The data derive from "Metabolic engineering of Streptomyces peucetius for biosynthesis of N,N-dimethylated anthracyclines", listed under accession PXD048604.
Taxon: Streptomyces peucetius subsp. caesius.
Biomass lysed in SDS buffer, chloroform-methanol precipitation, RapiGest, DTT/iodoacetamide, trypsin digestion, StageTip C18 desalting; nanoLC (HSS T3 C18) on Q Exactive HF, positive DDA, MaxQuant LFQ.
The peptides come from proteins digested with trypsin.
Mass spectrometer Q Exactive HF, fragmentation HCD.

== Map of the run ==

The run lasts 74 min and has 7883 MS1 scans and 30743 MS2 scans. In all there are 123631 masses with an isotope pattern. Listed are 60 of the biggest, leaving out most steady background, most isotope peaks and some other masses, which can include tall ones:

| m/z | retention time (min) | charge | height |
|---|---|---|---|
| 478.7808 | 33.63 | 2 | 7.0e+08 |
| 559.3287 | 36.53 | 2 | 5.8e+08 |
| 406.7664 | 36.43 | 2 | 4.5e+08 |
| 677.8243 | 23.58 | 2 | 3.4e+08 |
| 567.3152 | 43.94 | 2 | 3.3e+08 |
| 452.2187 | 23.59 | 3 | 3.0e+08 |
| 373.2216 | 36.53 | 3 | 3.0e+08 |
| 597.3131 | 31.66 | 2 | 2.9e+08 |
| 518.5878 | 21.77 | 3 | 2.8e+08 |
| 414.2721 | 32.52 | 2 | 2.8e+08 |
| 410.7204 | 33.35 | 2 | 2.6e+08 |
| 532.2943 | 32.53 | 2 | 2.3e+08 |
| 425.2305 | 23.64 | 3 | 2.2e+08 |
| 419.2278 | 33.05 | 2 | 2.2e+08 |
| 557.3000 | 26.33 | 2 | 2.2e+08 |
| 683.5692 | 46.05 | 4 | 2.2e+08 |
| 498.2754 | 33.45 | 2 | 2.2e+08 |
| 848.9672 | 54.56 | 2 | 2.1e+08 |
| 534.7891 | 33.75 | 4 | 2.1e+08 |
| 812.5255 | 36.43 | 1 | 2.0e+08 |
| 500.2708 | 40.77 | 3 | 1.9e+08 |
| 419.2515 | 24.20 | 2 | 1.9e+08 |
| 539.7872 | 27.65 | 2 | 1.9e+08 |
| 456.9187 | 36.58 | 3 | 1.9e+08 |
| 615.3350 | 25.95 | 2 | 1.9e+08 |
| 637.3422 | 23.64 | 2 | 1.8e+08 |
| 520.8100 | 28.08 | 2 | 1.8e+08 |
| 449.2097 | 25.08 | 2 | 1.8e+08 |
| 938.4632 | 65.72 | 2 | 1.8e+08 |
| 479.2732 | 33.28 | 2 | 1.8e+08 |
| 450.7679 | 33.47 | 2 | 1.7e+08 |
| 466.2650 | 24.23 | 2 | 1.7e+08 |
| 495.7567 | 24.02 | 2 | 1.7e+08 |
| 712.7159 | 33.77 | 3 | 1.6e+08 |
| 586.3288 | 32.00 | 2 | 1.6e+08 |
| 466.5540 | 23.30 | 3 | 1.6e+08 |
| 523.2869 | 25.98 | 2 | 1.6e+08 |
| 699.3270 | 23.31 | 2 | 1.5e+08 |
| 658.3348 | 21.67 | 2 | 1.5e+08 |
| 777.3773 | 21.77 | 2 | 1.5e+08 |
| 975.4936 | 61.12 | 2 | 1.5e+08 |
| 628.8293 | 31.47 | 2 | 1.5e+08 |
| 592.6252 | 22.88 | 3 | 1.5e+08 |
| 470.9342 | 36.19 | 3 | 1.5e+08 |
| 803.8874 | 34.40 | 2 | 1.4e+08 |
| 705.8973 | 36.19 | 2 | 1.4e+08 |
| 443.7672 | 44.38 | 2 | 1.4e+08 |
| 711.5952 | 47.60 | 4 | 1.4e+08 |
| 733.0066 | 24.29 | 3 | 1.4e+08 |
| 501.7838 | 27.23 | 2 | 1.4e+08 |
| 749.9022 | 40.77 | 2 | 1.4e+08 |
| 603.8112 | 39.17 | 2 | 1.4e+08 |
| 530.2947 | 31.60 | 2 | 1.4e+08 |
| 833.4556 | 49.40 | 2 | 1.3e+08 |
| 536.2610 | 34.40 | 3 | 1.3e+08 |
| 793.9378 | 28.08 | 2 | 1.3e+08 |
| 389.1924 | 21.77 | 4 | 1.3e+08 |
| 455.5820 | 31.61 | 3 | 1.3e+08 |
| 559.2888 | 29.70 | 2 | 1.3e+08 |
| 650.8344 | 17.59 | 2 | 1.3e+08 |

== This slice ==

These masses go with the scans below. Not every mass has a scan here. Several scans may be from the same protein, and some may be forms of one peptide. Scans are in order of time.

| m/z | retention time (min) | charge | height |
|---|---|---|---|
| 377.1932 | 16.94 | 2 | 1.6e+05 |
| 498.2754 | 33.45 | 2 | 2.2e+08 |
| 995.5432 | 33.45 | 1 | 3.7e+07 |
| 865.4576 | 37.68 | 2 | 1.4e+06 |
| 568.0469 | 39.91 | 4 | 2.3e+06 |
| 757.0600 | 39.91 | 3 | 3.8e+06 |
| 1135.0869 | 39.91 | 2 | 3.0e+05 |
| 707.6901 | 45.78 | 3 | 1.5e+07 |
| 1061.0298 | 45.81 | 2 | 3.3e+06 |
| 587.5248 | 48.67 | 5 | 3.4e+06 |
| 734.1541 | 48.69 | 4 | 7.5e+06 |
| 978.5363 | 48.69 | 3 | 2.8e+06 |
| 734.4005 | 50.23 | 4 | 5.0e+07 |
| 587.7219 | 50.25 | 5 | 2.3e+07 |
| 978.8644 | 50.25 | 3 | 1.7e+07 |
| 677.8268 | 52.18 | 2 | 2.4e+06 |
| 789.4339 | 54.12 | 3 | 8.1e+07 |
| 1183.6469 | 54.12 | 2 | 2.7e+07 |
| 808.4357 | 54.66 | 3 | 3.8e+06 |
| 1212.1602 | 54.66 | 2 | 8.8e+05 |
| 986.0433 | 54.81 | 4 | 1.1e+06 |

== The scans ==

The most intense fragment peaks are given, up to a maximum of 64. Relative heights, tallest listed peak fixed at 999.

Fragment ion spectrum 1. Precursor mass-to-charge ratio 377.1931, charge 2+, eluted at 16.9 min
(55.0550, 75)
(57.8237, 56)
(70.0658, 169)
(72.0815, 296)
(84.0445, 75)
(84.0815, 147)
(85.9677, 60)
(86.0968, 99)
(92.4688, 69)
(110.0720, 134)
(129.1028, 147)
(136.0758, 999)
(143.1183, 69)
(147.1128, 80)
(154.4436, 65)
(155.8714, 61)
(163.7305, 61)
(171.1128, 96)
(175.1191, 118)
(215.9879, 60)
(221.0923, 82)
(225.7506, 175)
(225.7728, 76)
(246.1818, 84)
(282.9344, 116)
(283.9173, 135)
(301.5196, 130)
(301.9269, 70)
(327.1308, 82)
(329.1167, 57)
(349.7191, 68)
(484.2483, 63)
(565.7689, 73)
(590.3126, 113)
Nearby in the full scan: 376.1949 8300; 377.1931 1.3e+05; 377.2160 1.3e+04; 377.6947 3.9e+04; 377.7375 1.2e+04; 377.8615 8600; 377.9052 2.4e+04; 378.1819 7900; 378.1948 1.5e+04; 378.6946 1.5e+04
Explained peaks:
147.11 y1
246.18 y2
590.31 y6
221.09 b2
129.10 y1-H2O
72.08 V immonium
84.04 E-H2O immonium
84.08 K-NH3 immonium
136.08 Y immonium
Shortlist:
  YGGTEVK	more likely than not

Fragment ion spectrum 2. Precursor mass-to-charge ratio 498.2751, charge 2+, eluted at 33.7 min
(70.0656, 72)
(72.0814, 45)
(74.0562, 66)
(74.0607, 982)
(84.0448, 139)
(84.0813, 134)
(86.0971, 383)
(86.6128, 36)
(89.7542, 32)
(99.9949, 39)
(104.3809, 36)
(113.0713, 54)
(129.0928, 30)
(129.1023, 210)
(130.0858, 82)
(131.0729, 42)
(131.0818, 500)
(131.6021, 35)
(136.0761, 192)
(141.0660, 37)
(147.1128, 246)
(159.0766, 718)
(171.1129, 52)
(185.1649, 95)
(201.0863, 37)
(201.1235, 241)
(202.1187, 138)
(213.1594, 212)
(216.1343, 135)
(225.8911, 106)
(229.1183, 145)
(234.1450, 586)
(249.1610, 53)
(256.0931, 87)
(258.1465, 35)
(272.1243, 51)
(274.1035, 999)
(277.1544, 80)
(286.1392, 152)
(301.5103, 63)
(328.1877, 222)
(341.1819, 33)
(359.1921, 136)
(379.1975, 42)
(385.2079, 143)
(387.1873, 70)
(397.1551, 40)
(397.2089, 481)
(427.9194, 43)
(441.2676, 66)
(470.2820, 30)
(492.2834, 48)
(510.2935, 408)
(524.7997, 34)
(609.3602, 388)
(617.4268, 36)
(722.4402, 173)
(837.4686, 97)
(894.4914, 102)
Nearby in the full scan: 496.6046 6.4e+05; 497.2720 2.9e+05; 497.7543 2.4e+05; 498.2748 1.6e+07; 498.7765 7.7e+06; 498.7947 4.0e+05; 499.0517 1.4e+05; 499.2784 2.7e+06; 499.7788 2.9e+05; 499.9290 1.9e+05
Explained peaks:
147.11 y1
234.15 y2
397.21 y3
510.29 y4
609.36 y5
722.44 y6
837.47 y7
894.49 y8
159.08 b2
274.10 b3
387.19 b4
129.10 y1-H2O
130.09 y1-NH3
216.13 y2-H2O
379.20 y3-H2O
492.28 y4-H2O
141.07 b2-H2O
256.09 b3-H2O
74.06 a1
131.08 a2
359.19 a4
185.16 int IV-CO
201.12 int DI-CO
213.16 int IV
229.12 int DI
249.16 int LY-CO
277.15 int LY
286.14 int GDI
328.19 int DIV
385.21 int GDIV
441.27 int DIVL
72.08 V immonium
84.08 K-NH3 immonium
86.10 L/I immonium
136.08 Y immonium
Shortlist:
  TGDIVLYSK	almost certain

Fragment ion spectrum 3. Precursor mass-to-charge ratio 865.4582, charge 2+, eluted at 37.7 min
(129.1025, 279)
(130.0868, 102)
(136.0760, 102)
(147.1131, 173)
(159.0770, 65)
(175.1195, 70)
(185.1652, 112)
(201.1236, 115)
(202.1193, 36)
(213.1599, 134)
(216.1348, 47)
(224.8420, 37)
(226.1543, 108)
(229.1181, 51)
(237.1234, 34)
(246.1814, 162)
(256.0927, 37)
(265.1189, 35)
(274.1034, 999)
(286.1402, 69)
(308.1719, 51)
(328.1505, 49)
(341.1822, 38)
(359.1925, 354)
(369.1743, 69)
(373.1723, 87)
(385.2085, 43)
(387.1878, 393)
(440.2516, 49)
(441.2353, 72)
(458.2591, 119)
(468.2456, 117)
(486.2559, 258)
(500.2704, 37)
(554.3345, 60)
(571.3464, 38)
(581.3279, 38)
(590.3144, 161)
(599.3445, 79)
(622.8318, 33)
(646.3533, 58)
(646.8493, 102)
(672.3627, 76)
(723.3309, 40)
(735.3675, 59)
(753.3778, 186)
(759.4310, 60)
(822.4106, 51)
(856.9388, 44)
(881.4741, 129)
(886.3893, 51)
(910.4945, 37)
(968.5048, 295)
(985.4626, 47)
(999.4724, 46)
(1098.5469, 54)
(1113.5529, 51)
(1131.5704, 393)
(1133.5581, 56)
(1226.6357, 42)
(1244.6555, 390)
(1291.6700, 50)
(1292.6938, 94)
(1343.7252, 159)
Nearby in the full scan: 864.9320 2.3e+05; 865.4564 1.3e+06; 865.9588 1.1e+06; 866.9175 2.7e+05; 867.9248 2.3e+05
Compared with scan 2, this peptide measures about 734.37 Da heavier. Shared peaks include scan 2's b2, b3, b4 and y1. Moved by the same mass: scan 2's y2 to 968.50 (y9 here), y3 to 1131.57 (y10 here), y4 to 1244.66 (y11 here), y5 to 1343.73 (y12 here).
Explained peaks:
147.11 y1
246.18 y2
590.31 y6
753.38 y7
881.47 y8
968.50 y9
1131.57 y10
1244.66 y11
622.83 y11²⁺
1343.73 y12
672.36 y12²⁺
159.08 b2
274.10 b3
387.19 b4
486.26 b5
599.34 b6
129.10 y1-H2O
130.09 y1-NH3
458.26 y4-H2O
735.37 y7-H2O
1113.55 y10-H2O
1226.64 y11-H2O
256.09 b3-H2O
369.17 b4-H2O
468.25 b5-H2O
581.33 b6-H2O
359.19 a4
571.35 a6
856.94 p-NH3²⁺
185.17 int IV-CO
201.12 int DI-CO
213.16 int IV
216.13 int SK
229.12 int DI
286.14 int GDI
385.21 int GDIV
136.08 Y immonium
Shortlist:
  TGDIVLYSKYGGTEVK	almost certain

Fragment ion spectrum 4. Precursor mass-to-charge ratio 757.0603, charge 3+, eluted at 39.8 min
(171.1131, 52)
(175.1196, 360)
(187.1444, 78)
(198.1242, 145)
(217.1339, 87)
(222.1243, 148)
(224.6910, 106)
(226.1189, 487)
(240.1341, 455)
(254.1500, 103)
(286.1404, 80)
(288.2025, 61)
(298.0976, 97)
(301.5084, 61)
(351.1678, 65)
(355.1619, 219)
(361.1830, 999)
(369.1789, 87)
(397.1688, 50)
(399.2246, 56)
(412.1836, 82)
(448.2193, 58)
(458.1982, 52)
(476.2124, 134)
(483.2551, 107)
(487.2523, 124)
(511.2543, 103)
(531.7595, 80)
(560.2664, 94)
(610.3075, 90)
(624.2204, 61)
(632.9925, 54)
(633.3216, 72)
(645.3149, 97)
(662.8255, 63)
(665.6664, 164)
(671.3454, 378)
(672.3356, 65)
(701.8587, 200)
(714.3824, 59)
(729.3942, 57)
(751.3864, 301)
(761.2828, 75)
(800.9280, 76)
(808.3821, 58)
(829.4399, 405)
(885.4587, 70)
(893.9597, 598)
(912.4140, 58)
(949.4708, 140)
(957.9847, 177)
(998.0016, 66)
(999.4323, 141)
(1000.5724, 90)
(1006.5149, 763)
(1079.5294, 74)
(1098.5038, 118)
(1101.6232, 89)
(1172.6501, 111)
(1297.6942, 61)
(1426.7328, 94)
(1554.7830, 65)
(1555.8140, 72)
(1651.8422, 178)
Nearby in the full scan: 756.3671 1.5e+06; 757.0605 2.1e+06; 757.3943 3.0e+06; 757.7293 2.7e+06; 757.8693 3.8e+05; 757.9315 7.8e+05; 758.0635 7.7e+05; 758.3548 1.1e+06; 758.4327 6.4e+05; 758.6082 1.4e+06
Explained peaks:
175.12 y1
361.18 y3
476.21 y4
531.76 y9²⁺
560.27 y10²⁺
645.31 y12²⁺
701.86 y13²⁺
751.39 y14²⁺
800.93 y15²⁺
829.44 y16²⁺
893.96 y17²⁺
957.98 y18²⁺
1006.51 y19²⁺
671.35 y19³⁺
483.26 b4
458.20 y4-H2O
885.46 y17-NH3²⁺
949.47 y18-NH3²⁺
998.00 y19-NH3²⁺
240.13 b2-H2O
171.11 int AV
198.12 int PQ-CO
226.12 int PQ
254.15 int VGP
286.14 int EGV
355.16 int PQE
412.18 int PQEG
511.25 int PQEGV
Shortlist:
  EKPQEGVVLAVGPGRFEN[Deamidated]GER	almost certain

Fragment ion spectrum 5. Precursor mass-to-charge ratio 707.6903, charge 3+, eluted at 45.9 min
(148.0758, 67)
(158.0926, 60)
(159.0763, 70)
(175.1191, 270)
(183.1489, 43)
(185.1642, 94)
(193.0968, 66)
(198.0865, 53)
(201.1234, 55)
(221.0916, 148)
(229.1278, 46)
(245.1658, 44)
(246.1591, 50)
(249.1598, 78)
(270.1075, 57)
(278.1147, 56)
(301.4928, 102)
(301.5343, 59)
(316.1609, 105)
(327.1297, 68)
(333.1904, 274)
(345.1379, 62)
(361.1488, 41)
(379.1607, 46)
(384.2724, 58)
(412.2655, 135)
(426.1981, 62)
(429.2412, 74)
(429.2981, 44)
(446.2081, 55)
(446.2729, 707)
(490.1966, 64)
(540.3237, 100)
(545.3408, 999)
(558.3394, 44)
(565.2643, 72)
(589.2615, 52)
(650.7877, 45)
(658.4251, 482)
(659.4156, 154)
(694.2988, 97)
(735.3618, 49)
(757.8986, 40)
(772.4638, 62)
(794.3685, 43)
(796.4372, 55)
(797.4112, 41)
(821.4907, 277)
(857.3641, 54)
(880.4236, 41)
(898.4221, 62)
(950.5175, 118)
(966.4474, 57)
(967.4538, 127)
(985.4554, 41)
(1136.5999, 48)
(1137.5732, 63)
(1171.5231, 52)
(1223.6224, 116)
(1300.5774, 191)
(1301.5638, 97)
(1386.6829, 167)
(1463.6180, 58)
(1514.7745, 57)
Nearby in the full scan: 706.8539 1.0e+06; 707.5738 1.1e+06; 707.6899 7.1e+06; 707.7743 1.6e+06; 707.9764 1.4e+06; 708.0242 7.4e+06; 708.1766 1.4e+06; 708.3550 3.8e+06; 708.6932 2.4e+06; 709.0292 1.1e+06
Explained peaks:
175.12 y1
246.16 y2
333.19 y3
446.27 y4
545.34 y5
658.43 y6
821.49 y7
950.52 y8
1136.60 y10
1223.62 y11
1386.68 y12
1514.77 y13
757.90 y13²⁺
221.09 b2
278.11 b3
379.16 b4
735.36 b7
898.42 b8
985.46 b9
1171.52 b11
1300.58 b12
650.79 b12²⁺
1463.62 b13
158.09 y1-NH3
229.13 y2-NH3
316.16 y3-NH3
429.24 y4-NH3
361.15 b4-H2O
490.20 b5-H2O
589.26 b6-H2O
880.42 b8-H2O
967.45 b9-H2O
193.10 a2
159.08 int GT
201.12 int LS
345.14 int GGTE
Shortlist:
  YGGTEVKYSGEEYLVLSAR	almost certain

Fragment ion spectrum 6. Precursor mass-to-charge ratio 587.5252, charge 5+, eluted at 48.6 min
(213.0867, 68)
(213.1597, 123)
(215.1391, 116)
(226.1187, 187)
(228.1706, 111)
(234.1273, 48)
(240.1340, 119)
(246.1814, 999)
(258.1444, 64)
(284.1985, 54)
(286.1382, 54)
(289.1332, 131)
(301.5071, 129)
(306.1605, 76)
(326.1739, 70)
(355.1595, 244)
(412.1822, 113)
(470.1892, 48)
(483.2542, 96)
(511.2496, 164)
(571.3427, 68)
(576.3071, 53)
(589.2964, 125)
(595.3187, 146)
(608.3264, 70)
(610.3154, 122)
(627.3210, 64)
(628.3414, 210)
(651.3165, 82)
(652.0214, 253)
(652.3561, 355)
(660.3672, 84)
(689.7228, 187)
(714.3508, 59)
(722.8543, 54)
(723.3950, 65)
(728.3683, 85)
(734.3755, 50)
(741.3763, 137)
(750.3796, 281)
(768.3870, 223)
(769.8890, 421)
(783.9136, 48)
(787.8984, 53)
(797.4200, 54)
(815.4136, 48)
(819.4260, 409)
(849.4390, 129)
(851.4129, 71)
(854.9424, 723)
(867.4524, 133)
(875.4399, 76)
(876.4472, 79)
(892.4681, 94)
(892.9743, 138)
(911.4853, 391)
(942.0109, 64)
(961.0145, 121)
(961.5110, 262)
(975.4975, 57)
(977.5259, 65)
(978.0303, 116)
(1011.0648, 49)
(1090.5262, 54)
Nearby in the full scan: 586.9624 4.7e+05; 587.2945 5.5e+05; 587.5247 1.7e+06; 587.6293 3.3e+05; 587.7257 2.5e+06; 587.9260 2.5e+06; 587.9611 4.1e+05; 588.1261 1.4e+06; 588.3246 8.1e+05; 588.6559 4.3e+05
Relative to scan 4, the neutral mass is about 664.43 Da heavier. Shared peaks include that scan's b4. Shifted by that mass, divided by the ion's charge: scan 4's y10²⁺ to 892.47 (y16²⁺ here), y12²⁺ to 977.53 (y18²⁺ here).
Explained peaks:
246.18 y2
571.34 y5
576.31 y15³⁺
892.47 y16²⁺
595.32 y16³⁺
942.01 y17²⁺
628.34 y17³⁺
977.53 y18²⁺
652.02 y18³⁺
689.72 y19³⁺
258.14 b2
483.25 b4
768.39 b7
867.45 b8
228.17 y2-H2O
240.13 b2-H2O
651.32 b6-H2O
750.38 b7-H2O
849.44 b8-H2O
284.20 int VLA
286.14 int EGV
355.16 int PQE
412.18 int PQEG
511.25 int PQEGV
610.32 int PQEGVV
652.36 y18³⁺ iso1
892.97 y16²⁺ iso1
978.03 y18²⁺ iso1
Shortlist:
  EKPQEGVVLAVGPGRFENGERLPLDVK	highly likely

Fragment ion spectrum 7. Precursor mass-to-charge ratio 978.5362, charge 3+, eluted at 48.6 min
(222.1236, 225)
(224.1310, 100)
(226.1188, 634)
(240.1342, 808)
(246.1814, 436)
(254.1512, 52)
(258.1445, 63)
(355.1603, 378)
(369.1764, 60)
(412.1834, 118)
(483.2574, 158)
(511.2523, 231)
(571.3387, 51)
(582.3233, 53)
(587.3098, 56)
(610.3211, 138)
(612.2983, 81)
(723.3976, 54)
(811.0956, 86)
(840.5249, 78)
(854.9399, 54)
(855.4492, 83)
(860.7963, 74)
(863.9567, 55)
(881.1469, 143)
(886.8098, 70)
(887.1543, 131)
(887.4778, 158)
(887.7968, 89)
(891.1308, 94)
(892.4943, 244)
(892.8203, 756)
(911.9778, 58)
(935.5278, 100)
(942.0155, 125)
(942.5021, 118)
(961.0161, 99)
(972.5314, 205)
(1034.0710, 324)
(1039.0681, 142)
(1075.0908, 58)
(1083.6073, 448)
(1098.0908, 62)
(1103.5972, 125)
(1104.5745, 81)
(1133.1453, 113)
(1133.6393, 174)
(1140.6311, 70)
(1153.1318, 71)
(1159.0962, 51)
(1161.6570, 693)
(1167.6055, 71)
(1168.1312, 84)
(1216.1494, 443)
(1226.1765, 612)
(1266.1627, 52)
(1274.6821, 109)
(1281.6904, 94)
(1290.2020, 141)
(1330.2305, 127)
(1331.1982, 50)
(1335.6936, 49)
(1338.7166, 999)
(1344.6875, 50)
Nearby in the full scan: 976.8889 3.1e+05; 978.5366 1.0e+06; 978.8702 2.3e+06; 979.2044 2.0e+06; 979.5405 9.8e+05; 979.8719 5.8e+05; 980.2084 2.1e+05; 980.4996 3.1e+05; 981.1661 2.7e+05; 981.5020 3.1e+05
Same neutral mass as scan 6, in a different charge state and at about the same time. Recurring here: scan 6's b2, b4, y2, y5 and y17²⁺.
Explained peaks:
246.18 y2
571.34 y5
840.52 y7
1140.63 y10
863.96 y15²⁺
942.02 y17²⁺
1034.07 y19²⁺
1083.61 y20²⁺
1133.15 y21²⁺
1161.66 y22²⁺
1226.18 y23²⁺
1290.20 y24²⁺
1338.72 y25²⁺
892.82 y25³⁺
258.14 b2
483.26 b4
612.30 b5
1344.69 b25²⁺
855.45 y15-NH3²⁺
1075.09 y20-NH3²⁺
1153.13 y22-NH3²⁺
1281.69 y24-NH3²⁺
1330.23 y25-NH3²⁺
240.13 b2-H2O
1133.64 b11-NH3
1335.69 b25-H2O²⁺
972.53 p-H2O³⁺
226.12 int PQ
254.15 int VGP
355.16 int PQE
412.18 int PQEG
511.25 int PQEGV
610.32 int PQEGVV
Shortlist:
  EKPQEGVVLAVGPGRFENGERLPLDVK	almost certain

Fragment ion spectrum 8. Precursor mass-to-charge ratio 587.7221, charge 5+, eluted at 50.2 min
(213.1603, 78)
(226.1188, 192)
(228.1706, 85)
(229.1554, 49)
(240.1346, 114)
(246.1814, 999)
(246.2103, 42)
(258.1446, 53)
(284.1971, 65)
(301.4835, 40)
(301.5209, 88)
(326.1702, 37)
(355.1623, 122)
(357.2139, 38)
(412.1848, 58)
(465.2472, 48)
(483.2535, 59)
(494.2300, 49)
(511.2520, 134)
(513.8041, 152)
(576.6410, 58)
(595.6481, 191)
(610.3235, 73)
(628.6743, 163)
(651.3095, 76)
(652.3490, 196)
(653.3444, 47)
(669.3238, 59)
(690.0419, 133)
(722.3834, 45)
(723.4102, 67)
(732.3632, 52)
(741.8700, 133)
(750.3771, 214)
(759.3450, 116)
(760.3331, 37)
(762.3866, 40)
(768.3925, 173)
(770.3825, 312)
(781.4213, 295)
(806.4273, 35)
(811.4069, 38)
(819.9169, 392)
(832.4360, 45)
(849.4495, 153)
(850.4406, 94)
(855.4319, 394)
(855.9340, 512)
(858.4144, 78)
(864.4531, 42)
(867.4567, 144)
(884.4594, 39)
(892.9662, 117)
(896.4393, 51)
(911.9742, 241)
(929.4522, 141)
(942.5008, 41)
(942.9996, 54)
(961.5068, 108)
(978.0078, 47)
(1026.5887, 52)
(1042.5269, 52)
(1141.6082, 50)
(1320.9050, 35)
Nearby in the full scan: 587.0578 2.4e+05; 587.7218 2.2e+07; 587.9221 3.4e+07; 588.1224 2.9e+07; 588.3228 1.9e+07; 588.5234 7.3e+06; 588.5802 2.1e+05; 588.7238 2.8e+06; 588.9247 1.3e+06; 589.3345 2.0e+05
Compared with scan 6, this peptide measures about 0.98 Da heavier. The peaks in common include that scan's b2, b4, b7, b8 and y2. Moved by the same mass, divided by the ion's charge: scan 6's y15³⁺ to 576.64, y16²⁺ to 892.97, y16³⁺ to 595.65, y17²⁺ to 942.50, y17³⁺ to 628.67.
Explained peaks:
246.18 y2
1026.59 y9
513.80 y9²⁺
1141.61 y10
864.45 y15²⁺
576.64 y15³⁺
892.97 y16²⁺
595.65 y16³⁺
942.50 y17²⁺
628.67 y17³⁺
978.01 y18²⁺
652.35 y18³⁺
690.04 y19³⁺
258.14 b2
483.25 b4
669.32 b6
768.39 b7
867.46 b8
228.17 y2-H2O
229.16 y2-NH3
855.93 y15-NH3²⁺
884.46 y16-NH3²⁺
240.13 b2-H2O
465.25 b4-H2O
651.31 b6-H2O
750.38 b7-H2O
849.45 b8-H2O
850.44 b8-NH3
213.16 int VL
226.12 int PQ
284.20 int VLA
326.17 int PLD
355.16 int PQE
412.18 int PQEG
511.25 int PQEGV
610.32 int PQEGVV
943.00 y17²⁺ iso1
Shortlist:
  EKPQEGVVLAVGPGRFEN[Deamidated]GERLPLDVK	highly likely

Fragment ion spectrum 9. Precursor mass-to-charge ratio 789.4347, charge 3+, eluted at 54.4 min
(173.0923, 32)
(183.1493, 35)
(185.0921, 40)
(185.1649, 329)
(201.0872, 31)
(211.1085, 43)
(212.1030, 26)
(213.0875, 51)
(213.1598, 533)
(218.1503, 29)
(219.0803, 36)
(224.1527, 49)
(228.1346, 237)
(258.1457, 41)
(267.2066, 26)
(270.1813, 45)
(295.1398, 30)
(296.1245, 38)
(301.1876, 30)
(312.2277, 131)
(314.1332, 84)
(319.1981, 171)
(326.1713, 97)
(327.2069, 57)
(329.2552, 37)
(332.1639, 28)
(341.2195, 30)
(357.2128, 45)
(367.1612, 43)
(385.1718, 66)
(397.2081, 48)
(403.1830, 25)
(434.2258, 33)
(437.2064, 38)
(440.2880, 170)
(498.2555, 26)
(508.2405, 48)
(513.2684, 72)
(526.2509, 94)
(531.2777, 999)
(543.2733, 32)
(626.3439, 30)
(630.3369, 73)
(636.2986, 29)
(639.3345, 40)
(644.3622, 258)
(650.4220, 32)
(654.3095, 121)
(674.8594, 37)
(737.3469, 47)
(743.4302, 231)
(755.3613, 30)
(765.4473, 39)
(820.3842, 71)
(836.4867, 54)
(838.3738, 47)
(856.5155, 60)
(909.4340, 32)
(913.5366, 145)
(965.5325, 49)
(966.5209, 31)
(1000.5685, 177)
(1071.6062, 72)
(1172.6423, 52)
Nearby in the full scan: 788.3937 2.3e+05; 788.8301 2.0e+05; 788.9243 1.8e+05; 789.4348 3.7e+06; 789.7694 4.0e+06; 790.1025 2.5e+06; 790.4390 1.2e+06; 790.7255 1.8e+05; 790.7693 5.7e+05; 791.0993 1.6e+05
Explained peaks:
218.15 y2
319.20 y3
434.23 y4
531.28 y5
644.36 y6
743.43 y7
856.52 y8
913.54 y9
1000.57 y10
1071.61 y11
213.16 b2
312.23 b3
440.29 b4
650.42 b6
765.45 b7
836.49 b8
965.53 b9
301.19 y3-H2O
513.27 y5-H2O
185.16 a2
173.09 int TA
185.09 int PD-CO
201.09 int AE
213.09 int PD
228.13 int VQ
258.15 int SGL
270.18 int GLV
296.12 int PDT-H2O
314.13 int PDT
326.17 int PLD
357.21 int SGLV
385.17 int PDTA
397.21 int PLDA
526.25 int PLDAE
654.31 int PLDAEQ
Shortlist:
  IVVQPLDAEQTTASGLVIPDTAK	almost certain

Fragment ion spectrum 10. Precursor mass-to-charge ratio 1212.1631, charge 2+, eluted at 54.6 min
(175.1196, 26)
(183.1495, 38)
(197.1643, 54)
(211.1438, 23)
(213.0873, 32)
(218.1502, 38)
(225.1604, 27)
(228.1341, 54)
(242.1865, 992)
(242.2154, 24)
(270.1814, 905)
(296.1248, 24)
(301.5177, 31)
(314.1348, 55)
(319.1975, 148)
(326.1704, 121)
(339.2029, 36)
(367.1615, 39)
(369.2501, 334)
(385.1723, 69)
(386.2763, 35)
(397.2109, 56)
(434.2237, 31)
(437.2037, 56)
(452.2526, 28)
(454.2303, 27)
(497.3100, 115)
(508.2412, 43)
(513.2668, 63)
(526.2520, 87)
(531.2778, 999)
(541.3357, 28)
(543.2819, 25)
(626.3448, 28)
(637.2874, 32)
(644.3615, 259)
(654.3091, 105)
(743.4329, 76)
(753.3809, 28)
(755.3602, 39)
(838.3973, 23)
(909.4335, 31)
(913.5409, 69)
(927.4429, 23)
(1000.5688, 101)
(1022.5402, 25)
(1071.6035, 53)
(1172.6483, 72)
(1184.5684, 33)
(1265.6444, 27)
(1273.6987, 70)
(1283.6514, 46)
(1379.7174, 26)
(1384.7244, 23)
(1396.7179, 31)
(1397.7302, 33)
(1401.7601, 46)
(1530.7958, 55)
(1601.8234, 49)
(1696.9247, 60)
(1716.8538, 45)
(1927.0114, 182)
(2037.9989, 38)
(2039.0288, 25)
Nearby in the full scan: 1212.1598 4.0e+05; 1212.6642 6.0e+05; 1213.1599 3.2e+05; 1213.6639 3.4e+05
Against scan 9, the neutral mass is about 57.03 Da heavier. Shared peaks include that scan's y3, y4, y5, y6, y7, y9, y10 and y11. Shifted by that mass: scan 9's b2 to 270.18, b3 to 369.25, b4 to 497.31, b9 to 1022.54.
Explained peaks:
218.15 y2
319.20 y3
434.22 y4
531.28 y5
644.36 y6
743.43 y7
913.54 y9
1000.57 y10
1071.60 y11
1172.65 y12
1273.70 y13
1401.76 y14
1530.80 y15
1601.82 y16
1716.85 y17
1927.01 y19
270.18 b2
369.25 b3
497.31 b4
1022.54 b9
513.27 y5-H2O
626.34 y6-H2O
1384.72 y14-NH3
242.19 a2
183.15 int PL-CO
211.14 int PL
213.09 int PD
228.13 int VQ
296.12 int PDT-H2O
314.13 int PDT
326.17 int PLD
339.20 int QPL
385.17 int PDTA
397.21 int PLDA
454.23 int QPLD
526.25 int PLDAE
654.31 int PLDAEQ
Shortlist:
  [Carbamidomethyl]-IVVQPLDAEQTTASGLVIPDTAK	more likely than not

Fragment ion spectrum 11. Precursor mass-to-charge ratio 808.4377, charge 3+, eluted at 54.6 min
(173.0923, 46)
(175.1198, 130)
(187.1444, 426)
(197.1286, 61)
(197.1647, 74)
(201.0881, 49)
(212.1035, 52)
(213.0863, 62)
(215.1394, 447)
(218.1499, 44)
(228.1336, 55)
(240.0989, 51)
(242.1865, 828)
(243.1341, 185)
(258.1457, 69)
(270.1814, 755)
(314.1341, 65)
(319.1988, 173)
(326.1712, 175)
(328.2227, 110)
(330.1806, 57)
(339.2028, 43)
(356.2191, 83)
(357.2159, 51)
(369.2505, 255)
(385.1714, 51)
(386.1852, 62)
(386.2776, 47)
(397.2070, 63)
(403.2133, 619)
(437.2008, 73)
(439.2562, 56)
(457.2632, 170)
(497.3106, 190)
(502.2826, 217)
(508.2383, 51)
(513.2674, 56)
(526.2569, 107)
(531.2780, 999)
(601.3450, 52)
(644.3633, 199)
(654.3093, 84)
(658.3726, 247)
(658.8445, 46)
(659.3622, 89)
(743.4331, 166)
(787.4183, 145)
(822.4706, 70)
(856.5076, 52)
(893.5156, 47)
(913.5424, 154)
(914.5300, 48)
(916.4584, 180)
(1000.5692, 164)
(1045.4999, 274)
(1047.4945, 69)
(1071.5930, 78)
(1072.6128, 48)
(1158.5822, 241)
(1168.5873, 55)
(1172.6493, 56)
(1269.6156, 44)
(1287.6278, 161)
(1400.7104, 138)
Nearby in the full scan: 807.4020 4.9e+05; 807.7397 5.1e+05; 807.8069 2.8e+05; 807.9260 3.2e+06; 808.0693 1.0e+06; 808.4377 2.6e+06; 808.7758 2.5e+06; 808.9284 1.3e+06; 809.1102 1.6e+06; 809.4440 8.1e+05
Compared with scan 9, the neutral mass is about 57.01 Da heavier. The peaks in common include scan 9's y3, y5, y6, y7, y8, y9, y10 and y11. Moved by the same mass: that scan's b7 to 822.47, b8 to 893.52.
Explained peaks:
218.15 y2
319.20 y3
531.28 y5
644.36 y6
743.43 y7
856.51 y8
913.54 y9
457.26 y9²⁺
1000.57 y10
1071.59 y11
1172.65 y12
270.18 b2
369.25 b3
497.31 b4
822.47 b7
893.52 b8
513.27 y5-H2O
242.19 a2
173.09 int TA
201.09 int AE
213.09 int PD
228.13 int VQ
258.15 int SGL
314.13 int PDT
326.17 int PLD
339.20 int QPL
357.22 int SGLV
385.17 int PDTA
397.21 int PLDA
654.31 int PLDAEQ
Shortlist:
  [Carbamidomethyl]-IVVQPLDAEQTTASGLVIPDTAK	more likely than not

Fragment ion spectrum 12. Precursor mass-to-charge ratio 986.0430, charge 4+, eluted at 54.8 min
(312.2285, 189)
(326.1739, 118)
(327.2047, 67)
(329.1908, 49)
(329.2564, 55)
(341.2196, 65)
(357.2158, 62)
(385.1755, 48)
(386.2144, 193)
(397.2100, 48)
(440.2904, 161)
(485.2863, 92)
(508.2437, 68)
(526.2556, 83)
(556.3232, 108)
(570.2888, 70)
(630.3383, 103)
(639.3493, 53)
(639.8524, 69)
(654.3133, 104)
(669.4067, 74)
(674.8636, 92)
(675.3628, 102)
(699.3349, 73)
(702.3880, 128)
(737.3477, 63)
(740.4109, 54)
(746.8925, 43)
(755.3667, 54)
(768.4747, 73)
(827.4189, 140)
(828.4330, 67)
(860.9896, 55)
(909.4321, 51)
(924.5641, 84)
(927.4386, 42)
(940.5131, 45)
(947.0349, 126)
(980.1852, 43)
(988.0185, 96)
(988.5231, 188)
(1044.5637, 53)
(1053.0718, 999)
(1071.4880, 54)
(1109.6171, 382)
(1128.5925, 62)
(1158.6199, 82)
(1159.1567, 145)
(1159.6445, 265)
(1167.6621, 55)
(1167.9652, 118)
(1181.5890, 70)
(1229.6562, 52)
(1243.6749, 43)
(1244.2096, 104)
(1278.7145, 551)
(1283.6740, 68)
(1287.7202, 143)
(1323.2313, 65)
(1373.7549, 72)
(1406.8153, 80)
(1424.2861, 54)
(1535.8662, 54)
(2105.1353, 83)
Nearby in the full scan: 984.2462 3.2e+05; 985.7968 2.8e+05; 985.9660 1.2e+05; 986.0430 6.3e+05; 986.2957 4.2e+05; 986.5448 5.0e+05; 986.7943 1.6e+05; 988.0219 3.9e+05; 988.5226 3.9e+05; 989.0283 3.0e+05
Explained peaks:
329.19 y3
386.21 y4
485.29 y5
556.32 y6
669.41 y7
768.47 y8
924.56 y10
1278.71 y13
639.85 y13²⁺
1406.82 y14
1535.87 y15
740.41 y21³⁺
1159.64 y22²⁺
1167.97 y34³⁺
1243.67 y36³⁺
312.23 b3
440.29 b4
1044.56 y20-H2O²⁺
1323.23 b25-H2O²⁺
326.17 int PLD
327.20 int VVQ
341.22 int LAVG
357.22 int SGLV
385.18 int PDTA
397.21 int PLDA
526.26 int PLDAE
654.31 int PLDAEQ
Shortlist:
  IVVQPLDAEQTTASGLVIPDTAK[Carboxymethyl]EKPQEGVVLAVGPGR	less likely

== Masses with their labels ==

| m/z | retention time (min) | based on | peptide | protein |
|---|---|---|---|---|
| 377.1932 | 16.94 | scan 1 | YGGTEVK (uncertain) | groES, if the peptide is right |
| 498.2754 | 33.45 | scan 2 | TGDIVLYSK | groES |
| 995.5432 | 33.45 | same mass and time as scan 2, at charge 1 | TGDIVLYSK | groES |
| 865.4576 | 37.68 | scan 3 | TGDIVLYSKYGGTEVK | groES |
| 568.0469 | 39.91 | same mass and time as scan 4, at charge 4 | EKPQEGVVLAVGPGRFEN[Deamidated]GER | groES |
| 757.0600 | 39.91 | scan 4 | EKPQEGVVLAVGPGRFEN[Deamidated]GER | groES |
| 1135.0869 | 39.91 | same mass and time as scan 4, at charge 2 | EKPQEGVVLAVGPGRFEN[Deamidated]GER | groES |
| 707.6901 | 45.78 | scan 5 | YGGTEVKYSGEEYLVLSAR | groES |
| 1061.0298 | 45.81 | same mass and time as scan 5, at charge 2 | YGGTEVKYSGEEYLVLSAR | groES |
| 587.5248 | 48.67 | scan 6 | EKPQEGVVLAVGPGRFENGERLPLDVK | groES |
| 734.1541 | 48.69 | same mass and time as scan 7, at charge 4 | EKPQEGVVLAVGPGRFENGERLPLDVK | groES |
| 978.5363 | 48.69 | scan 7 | EKPQEGVVLAVGPGRFENGERLPLDVK | groES |
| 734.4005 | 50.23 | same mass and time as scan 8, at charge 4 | EKPQEGVVLAVGPGRFEN[Deamidated]GERLPLDVK | groES |
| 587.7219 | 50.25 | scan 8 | EKPQEGVVLAVGPGRFEN[Deamidated]GERLPLDVK | groES |
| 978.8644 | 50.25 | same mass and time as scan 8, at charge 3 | EKPQEGVVLAVGPGRFEN[Deamidated]GERLPLDVK | groES |
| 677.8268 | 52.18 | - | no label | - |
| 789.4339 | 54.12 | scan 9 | IVVQPLDAEQTTASGLVIPDTAK | groES |
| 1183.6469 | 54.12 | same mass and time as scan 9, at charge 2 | IVVQPLDAEQTTASGLVIPDTAK | groES |
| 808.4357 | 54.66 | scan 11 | [Carbamidomethyl]-IVVQPLDAEQTTASGLVIPDTAK (uncertain) | groES, if the peptide is right |
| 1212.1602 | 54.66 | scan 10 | [Carbamidomethyl]-IVVQPLDAEQTTASGLVIPDTAK (uncertain) | groES, if the peptide is right |
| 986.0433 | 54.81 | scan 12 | IVVQPLDAEQTTASGLVIPDTAK[Carboxymethyl]EKPQEGVVLAVGPGR (only a guess) | groES, if the peptide is right |

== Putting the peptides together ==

- Scans 2, 3, 4, 5, 6, 7, 8 and 9: 6 peptides of Co-chaperonin GroES (groES, A0ABY6IA13). These scans cover residues 17-94 of its 102 residues. Scans 1, 10, 11 and 12 may belong here too.